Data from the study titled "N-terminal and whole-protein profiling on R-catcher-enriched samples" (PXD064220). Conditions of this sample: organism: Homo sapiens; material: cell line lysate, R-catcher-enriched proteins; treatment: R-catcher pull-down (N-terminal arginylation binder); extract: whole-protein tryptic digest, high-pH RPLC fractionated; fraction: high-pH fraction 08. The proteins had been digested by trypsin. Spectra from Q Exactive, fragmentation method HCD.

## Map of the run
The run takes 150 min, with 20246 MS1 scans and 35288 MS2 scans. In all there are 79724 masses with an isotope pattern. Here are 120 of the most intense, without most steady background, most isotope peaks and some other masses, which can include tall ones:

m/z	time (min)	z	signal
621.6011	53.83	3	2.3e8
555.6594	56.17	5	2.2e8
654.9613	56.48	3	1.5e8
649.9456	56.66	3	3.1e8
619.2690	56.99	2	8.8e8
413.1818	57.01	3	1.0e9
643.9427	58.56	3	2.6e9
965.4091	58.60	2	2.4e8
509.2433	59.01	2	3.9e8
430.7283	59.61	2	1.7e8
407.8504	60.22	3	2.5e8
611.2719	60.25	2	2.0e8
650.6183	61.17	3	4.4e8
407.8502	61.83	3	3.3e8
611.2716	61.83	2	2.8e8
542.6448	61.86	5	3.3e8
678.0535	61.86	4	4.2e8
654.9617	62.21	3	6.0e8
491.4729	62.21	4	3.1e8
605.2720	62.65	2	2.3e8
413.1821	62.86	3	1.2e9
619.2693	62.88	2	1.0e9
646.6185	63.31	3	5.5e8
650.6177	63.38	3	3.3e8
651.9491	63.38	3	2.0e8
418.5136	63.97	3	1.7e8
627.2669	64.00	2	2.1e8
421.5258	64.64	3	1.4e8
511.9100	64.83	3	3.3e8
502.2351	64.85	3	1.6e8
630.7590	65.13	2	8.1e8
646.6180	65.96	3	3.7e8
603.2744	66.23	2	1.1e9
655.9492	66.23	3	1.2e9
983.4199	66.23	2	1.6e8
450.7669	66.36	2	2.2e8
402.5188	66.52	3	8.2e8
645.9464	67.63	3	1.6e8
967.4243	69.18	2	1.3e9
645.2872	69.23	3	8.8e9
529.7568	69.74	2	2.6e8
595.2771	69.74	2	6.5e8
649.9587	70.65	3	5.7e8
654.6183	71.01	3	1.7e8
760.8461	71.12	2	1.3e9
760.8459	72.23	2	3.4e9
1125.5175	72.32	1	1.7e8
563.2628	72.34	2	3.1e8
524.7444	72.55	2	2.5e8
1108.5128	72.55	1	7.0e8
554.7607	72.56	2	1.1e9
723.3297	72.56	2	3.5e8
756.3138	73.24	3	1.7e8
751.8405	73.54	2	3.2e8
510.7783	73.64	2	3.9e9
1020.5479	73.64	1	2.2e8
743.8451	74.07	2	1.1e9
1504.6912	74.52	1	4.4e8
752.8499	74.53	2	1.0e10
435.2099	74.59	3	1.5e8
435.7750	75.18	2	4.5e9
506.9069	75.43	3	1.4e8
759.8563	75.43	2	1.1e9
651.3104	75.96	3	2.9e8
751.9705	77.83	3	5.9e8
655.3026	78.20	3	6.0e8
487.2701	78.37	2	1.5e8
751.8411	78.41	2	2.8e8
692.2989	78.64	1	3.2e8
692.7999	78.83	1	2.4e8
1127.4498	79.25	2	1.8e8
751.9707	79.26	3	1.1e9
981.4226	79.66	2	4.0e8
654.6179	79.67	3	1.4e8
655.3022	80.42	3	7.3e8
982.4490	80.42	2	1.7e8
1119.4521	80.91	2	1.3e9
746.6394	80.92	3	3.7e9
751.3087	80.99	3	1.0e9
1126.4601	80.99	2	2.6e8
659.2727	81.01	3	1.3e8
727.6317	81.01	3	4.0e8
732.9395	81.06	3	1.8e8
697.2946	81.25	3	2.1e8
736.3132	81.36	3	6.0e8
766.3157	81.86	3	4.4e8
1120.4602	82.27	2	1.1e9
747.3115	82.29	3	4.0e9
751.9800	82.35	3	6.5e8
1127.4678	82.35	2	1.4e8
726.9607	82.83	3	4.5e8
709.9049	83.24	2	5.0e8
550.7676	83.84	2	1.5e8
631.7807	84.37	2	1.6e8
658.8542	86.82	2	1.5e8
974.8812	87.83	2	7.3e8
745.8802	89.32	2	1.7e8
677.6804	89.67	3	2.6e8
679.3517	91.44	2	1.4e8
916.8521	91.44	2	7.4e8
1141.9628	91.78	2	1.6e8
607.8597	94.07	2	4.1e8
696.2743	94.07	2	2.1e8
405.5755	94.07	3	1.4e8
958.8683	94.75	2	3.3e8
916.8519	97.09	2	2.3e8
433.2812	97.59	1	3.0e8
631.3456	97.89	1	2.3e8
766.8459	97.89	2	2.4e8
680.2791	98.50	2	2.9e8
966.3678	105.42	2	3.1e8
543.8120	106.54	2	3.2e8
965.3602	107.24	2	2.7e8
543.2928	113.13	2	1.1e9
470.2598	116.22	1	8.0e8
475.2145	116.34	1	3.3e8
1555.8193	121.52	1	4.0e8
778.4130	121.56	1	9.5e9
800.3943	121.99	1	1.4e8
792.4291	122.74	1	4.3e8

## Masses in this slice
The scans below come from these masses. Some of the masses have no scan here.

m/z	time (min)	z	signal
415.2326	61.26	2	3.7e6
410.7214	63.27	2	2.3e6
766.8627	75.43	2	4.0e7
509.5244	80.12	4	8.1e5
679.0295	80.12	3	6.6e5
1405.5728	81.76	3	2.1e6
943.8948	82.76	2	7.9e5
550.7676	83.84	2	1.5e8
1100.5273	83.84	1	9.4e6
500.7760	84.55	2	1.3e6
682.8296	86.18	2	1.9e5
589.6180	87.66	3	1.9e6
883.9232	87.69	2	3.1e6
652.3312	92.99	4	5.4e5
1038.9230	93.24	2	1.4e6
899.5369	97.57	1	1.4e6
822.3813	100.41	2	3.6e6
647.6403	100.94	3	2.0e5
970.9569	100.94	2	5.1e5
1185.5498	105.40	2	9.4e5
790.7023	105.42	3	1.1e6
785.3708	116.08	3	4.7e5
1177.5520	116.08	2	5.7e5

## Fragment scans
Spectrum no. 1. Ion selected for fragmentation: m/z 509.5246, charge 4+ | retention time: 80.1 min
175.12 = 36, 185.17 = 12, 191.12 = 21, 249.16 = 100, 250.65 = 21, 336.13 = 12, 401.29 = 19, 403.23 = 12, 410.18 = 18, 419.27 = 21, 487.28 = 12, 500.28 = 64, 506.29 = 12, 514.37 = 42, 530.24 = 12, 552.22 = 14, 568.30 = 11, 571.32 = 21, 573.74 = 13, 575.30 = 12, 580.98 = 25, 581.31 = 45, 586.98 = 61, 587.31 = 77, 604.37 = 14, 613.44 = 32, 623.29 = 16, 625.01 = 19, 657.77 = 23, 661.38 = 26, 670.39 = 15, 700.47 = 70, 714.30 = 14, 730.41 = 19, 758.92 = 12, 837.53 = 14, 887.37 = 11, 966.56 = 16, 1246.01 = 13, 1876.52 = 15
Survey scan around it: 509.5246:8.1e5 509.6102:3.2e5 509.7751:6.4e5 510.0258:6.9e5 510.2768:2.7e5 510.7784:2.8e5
Fragment annotation: 175.12 y1 +R, 401.29 y3 +LI, 514.37 y4 +I, 613.44 y5 +V, 700.47 y6 +S, 837.53 y7 +H, 419.27 y7++, 966.56 y8 +E, 604.37 y10++ +LQ, 661.38 y11++ +N, 586.98 y16+++, 249.16 a2, 587.31 y16+++ isotope
Assignment: YIGGEGHNLQEHSVILIR (confidence 99%)

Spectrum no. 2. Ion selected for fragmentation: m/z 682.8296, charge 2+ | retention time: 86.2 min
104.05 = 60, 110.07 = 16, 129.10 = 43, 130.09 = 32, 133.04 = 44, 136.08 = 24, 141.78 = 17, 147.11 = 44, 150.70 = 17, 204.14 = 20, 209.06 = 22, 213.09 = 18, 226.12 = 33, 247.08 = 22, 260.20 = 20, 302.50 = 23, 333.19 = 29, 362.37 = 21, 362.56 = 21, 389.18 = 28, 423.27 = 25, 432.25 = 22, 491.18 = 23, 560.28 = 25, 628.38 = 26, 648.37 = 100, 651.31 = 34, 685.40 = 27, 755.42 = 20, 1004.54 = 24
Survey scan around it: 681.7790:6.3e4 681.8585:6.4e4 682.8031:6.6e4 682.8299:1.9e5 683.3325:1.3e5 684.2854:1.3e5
Fragment annotation: 147.11 y1 +K, 260.20 y2 +I, 423.27 y3 +Y, 648.37 y5 +PQ, 1004.54 y9, 247.08 b2 +MD, 129.10 y1-H2O, 130.09 y1-NH3, 389.18 internal-PQY, 104.05 imm M, 136.08 imm Y
Assignment: MDNGEGLPQYIK (confidence 99%)

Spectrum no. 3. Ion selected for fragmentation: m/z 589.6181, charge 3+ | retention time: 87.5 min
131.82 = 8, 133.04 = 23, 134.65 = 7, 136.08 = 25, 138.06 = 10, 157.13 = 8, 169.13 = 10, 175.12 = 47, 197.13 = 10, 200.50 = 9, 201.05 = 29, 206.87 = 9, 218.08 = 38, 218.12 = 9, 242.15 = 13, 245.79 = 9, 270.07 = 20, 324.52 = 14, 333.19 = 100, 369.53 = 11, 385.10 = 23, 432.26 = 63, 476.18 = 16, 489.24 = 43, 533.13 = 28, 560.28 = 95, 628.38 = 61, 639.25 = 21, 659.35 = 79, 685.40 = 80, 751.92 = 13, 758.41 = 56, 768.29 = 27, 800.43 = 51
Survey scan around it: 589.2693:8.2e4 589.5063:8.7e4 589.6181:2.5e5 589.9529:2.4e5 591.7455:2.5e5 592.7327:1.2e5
Fragment annotation: 175.12 y1 +R, 489.24 y4 +AQD, 560.28 y5 +A, 659.35 y6 +V, 758.41 y7 +V, 476.18 b4, 639.25 b5 +Y, 768.29 b6 +E, 242.15 internal-VAA, 136.08 imm Y
Assignment: AM(ox)QEYELQVVAAQDR (confidence 99%)

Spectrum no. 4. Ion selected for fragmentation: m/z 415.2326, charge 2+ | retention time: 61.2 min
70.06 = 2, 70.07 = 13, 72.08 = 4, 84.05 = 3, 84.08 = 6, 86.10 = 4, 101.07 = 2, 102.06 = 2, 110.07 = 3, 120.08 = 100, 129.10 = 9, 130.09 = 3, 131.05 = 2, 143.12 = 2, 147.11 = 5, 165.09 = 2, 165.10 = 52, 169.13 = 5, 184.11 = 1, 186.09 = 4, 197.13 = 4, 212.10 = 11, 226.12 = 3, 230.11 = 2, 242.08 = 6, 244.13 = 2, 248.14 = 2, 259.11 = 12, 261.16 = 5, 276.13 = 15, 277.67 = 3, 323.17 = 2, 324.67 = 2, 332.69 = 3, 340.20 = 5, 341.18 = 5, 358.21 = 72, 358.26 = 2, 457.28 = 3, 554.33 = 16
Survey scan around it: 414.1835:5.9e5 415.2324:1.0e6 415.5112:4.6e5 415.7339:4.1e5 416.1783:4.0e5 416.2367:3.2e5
Fragment annotation: 147.11 y1 +K, 261.16 y2 +N, 358.21 b3 +KQT, 129.10 y1-H2O, 130.09 y1-NH3, 244.13 y2-NH3, 340.20 b3-H2O, 341.18 b3-NH3, 70.07 imm P, 84.05 imm Q-NH3, 84.08 imm K-NH3, 101.07 imm Q
Assignment: KQTNPNK (confidence 75%); else anything else (confidence 25%)

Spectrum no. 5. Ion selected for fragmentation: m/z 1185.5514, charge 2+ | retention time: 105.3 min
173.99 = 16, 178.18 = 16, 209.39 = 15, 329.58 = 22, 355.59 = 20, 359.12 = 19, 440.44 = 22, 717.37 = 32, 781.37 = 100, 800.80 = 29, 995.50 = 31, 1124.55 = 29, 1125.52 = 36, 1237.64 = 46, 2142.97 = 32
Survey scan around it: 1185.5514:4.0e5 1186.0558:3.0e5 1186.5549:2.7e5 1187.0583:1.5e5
Fragment annotation: 781.37 y6, 995.50 y8 +TL, 1124.55 y9 +E, 1237.64 y10 +L, 359.12 b3 +EDN, 717.37 y6-CH4SO
Assignment: EDNIEM(ox)QGTVLETLPNTM(ox)FR (confidence 90%)

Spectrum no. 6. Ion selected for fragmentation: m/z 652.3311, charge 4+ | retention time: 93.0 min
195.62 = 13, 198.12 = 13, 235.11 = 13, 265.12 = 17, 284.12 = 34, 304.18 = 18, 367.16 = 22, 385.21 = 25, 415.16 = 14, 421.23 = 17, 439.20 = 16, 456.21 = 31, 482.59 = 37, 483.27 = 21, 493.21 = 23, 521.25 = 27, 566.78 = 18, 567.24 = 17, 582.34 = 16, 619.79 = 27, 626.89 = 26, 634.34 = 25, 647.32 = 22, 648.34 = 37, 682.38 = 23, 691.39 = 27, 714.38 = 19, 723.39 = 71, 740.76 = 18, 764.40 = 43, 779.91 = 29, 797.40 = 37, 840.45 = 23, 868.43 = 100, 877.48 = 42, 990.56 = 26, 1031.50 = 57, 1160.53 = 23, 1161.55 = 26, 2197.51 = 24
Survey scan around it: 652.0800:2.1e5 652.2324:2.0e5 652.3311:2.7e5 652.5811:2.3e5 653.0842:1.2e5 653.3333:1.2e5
Fragment annotation: 764.40 y6, 877.48 y7 +L, 990.56 y8 +L, 723.39 y13++, 482.59 y13+++, 521.25 b4, 634.34 b5 +L, 797.40 b6 +Y, 868.43 b7 +A, 1031.50 b8 +Y, 1160.53 b9 +E, 691.39 y13-CH4SO++, 714.38 y13-H2O++, 235.11 internal-YA, 284.12 internal-PAD, 456.21 internal-PADTA, 1161.55 b9 isotope
Assignment: YSNRLYAYEPADTALLLDNM(ox)KK as its M+1 isotope (confidence 90%)

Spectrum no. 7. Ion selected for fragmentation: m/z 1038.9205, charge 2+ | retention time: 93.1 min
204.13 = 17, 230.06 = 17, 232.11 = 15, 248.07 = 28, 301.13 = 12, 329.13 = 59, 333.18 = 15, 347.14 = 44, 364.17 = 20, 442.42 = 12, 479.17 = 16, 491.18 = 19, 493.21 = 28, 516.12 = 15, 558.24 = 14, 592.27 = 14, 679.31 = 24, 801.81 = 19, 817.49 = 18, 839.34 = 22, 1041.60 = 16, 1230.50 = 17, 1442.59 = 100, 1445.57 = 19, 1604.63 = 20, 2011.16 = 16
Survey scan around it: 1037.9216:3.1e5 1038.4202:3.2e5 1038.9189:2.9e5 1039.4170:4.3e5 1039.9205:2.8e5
Fragment annotation: 204.13 y2 +GK, 493.21 y4 +C(cam)E, 592.27 y5 +V, 679.31 y6 +S, 839.34 y7 +C(cam), 1230.50 y10 +YDL, 1442.59 y12 +PD, 801.81 y13++ +C(cam), 230.06 internal-C(cam)S-H2O, 248.07 internal-C(cam)S, 347.14 internal-C(cam)SV, 491.18 internal-PDYD
Assignment: KC(cam)SVC(cam)PDYDLC(cam)SVC(cam)EGK (confidence 90%)

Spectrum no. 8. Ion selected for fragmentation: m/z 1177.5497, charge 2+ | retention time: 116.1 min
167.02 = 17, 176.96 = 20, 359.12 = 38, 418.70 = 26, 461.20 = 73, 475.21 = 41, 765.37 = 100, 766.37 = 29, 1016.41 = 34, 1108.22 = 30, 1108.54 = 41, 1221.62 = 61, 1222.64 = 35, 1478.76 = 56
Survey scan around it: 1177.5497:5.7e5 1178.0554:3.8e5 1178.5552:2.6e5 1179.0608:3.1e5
Relative to scan 5, this peptide measures about 16.00 Da lighter. The peaks in common include scan 5's b3. Shifted by that mass: scan 5's y6 to 765.37, y9 to 1108.54, y10 to 1221.62.
Fragment annotation: 765.37 y6, 1108.54 y9 +ETL, 1221.62 y10 +L, 1478.76 y13 +GTV, 359.12 b3 +EDN, 1016.41 b9-H2O
Assignment: EDNIEM(ox)QGTVLETLPNTMFR (confidence 90%)

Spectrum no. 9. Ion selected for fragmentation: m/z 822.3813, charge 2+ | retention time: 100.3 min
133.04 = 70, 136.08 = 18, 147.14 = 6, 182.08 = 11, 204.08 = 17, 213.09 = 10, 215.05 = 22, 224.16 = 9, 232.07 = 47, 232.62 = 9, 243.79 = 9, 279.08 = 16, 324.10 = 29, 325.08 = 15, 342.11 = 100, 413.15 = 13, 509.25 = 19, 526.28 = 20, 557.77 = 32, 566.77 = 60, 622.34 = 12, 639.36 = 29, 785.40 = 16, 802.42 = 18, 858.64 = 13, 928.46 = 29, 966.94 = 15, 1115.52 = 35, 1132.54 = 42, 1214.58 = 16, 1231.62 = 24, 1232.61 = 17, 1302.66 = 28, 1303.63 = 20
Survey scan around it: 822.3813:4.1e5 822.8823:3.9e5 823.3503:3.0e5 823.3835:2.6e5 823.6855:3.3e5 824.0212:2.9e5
Fragment annotation: 182.08 y1 +Y, 342.11 y2 +C(cam), 413.15 y3 +A, 526.28 b4, 639.36 b5 +I, 802.42 b6 +Y, 509.25 b8++ +SQ, 1132.54 b9 +D, 566.77 b9++, 1231.62 b10 +V, 1302.66 b11 +A, 324.10 y2-H2O, 622.34 b5-NH3, 785.40 b6-NH3, 1115.52 b9-NH3, 557.77 b9-H2O++, 1214.58 b10-NH3, 204.08 internal-AC(cam)-CO, 232.07 internal-AC(cam), 133.04 imm C(cam), 136.08 imm Y
Assignment: QFLHIYSQDVAC(cam)Y (confidence 99%)

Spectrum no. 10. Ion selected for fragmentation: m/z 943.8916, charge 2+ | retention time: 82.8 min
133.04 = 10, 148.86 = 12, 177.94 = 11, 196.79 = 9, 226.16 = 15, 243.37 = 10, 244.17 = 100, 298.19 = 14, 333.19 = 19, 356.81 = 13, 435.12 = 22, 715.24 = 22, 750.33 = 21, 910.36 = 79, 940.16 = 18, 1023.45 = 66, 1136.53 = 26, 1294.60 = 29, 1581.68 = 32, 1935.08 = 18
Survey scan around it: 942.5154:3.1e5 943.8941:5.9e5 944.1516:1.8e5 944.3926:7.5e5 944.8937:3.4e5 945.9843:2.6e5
Fragment annotation: 244.17 y2 +PK, 750.33 y6, 910.36 y7 +C(cam), 1023.45 y8 +L, 1136.53 y9 +I, 1294.60 y11 +GT, 1581.68 y14 +GDD, 226.16 y2-H2O, 133.04 imm C(cam)
Assignment: SAM(ox)GDDGTILC(cam)C(cam)SC(cam)VPK (confidence 90%)

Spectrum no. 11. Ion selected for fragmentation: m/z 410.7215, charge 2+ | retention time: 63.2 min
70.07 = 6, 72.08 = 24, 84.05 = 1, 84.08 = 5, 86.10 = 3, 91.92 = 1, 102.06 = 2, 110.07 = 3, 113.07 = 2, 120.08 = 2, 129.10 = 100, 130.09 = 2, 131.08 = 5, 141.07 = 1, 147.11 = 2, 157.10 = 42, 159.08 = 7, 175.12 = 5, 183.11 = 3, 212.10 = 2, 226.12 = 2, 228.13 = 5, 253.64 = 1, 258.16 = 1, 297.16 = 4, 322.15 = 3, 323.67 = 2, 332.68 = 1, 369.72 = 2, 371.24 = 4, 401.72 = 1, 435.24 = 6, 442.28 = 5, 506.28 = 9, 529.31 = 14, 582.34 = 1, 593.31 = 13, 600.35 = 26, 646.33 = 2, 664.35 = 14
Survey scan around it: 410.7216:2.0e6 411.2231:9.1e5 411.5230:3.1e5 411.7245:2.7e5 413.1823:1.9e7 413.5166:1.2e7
Fragment annotation: 175.12 y1 +R, 322.15 y2 +M(ox), 435.24 y3 +L, 506.28 y4 +A, 253.64 y4++, 593.31 y5 +S, 297.16 y5++, 664.35 y6 +A, 332.68 y6++, 157.10 b2 +GV, 228.13 b3 +A, 258.16 y2-CH4SO, 371.24 y3-CH4SO, 442.28 y4-CH4SO, 529.31 y5-CH4SO, 600.35 y6-CH4SO, 323.67 y6-H2O++, 129.10 a2, 401.72 precursor-H2O++, 131.08 internal-AS-CO, 141.07 internal-AS-H2O, 159.08 internal-AS, 72.08 imm V, 86.10 imm L/I
Assignment: GVASALM(ox)R (confidence 99%)

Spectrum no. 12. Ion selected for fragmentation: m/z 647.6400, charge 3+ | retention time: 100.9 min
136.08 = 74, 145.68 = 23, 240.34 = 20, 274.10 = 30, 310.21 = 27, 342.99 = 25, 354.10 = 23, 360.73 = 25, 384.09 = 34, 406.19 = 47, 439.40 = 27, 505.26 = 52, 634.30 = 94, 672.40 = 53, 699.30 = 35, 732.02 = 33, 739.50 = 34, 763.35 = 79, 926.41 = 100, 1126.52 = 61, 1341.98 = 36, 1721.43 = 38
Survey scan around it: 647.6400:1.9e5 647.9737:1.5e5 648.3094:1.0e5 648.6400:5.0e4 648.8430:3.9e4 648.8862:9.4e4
Fragment annotation: 406.19 y3 +C(cam)AR, 505.26 y4 +V, 634.30 y5 +E, 763.35 y6 +E, 926.41 y7 +Y, 1126.52 y9 +SL, 274.10 b3 +DGT, 699.30 b8-NH3, 136.08 imm Y
Assignment: DGTLAGSNVSLYEEVC(cam)AR (confidence 90%)

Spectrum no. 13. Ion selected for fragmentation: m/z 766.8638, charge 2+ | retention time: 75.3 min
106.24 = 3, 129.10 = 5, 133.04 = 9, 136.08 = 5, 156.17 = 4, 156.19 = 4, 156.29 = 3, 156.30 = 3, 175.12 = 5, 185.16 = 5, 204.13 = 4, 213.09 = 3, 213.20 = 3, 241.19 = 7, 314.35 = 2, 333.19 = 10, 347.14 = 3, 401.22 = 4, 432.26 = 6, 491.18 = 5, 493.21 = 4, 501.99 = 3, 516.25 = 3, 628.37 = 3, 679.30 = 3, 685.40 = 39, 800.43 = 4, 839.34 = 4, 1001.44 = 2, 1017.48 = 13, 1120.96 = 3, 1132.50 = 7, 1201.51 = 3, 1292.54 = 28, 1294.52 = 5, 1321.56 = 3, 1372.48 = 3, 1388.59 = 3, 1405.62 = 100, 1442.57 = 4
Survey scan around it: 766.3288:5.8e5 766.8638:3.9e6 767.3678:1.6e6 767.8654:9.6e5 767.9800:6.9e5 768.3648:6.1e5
Fragment annotation: no assignments
Assignment: no confident match

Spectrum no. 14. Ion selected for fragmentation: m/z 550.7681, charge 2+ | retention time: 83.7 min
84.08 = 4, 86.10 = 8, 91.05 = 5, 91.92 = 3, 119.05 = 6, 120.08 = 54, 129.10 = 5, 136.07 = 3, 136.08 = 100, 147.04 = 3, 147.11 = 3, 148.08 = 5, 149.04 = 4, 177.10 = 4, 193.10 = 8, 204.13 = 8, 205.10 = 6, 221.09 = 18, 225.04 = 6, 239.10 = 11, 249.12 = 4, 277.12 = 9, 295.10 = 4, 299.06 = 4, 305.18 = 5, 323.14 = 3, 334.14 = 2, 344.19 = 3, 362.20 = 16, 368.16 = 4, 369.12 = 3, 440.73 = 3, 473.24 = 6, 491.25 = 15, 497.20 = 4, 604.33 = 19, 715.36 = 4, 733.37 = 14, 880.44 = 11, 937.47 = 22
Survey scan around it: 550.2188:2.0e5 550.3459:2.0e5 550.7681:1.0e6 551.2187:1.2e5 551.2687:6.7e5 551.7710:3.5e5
Fragment annotation: 147.11 y1 +K, 204.13 y2 +G, 305.18 y3 +T, 362.20 y4 +G, 491.25 y5 +E, 604.33 y6 +I, 733.37 y7 +E, 880.44 y8 +F, 440.73 y8++, 937.47 y9 +G, 221.09 b2 +YG, 368.16 b3 +F, 497.20 b4 +E, 129.10 y1-H2O, 344.19 y4-H2O, 473.24 y5-H2O, 715.36 y7-H2O, 193.10 a2, 177.10 internal-GF-CO, 205.10 internal-GF, 249.12 internal-FE-CO, 277.12 internal-FE, 334.14 internal-GFE, 84.08 imm K-NH3, 86.10 imm L/I, 120.08 imm F, 136.08 imm Y
Assignment: YGFEIEGTGK (confidence 99%)

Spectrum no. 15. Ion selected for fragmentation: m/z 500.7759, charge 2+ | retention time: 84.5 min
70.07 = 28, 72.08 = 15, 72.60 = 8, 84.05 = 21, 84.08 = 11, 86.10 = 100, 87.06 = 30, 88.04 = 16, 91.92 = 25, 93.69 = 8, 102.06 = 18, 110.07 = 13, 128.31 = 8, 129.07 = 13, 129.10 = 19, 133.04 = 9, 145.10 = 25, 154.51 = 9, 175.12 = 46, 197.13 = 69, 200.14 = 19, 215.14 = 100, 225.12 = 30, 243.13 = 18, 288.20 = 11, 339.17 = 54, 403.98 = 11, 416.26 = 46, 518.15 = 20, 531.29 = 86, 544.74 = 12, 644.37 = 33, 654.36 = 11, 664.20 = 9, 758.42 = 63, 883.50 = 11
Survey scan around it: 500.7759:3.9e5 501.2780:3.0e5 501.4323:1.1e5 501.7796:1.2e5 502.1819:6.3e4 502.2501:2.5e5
Fragment annotation: 175.12 y1 +R, 288.20 y2 +I, 416.26 y3 +Q, 531.29 y4 +D, 644.37 y5 +L, 758.42 y6 +N, 243.13 b2 +EL, 225.12 b2-H2O, 339.17 b3-H2O, 102.06 a1, 215.14 a2, 84.05 imm E-H2O, 86.10 imm L/I, 87.06 imm N, 88.04 imm D
Assignment: ELNLDQIR (confidence 99%)

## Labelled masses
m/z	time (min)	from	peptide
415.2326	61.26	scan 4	KQTNPNK (uncertain)
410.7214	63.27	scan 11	GVASALM(ox)R
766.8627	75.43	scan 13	not assigned
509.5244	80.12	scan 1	YIGGEGHNLQEHSVILIR
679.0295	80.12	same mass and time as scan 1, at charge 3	YIGGEGHNLQEHSVILIR
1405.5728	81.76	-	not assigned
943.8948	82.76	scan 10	SAM(ox)GDDGTILC(cam)C(cam)SC(cam)VPK
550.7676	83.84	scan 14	YGFEIEGTGK
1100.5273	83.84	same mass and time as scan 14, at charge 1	YGFEIEGTGK
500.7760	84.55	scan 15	ELNLDQIR
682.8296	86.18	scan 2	MDNGEGLPQYIK
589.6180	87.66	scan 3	AM(ox)QEYELQVVAAQDR
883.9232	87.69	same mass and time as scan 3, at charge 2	AM(ox)QEYELQVVAAQDR
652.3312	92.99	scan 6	YSNRLYAYEPADTALLLDNM(ox)KK as its M+1 isotope
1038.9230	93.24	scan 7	KC(cam)SVC(cam)PDYDLC(cam)SVC(cam)EGK
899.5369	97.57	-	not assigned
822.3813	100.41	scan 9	QFLHIYSQDVAC(cam)Y
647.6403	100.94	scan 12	DGTLAGSNVSLYEEVC(cam)AR
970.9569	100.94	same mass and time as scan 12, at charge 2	DGTLAGSNVSLYEEVC(cam)AR
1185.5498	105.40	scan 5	EDNIEM(ox)QGTVLETLPNTM(ox)FR
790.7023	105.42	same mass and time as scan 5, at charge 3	EDNIEM(ox)QGTVLETLPNTM(ox)FR
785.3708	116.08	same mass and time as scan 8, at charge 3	EDNIEM(ox)QGTVLETLPNTMFR
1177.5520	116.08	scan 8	EDNIEM(ox)QGTVLETLPNTMFR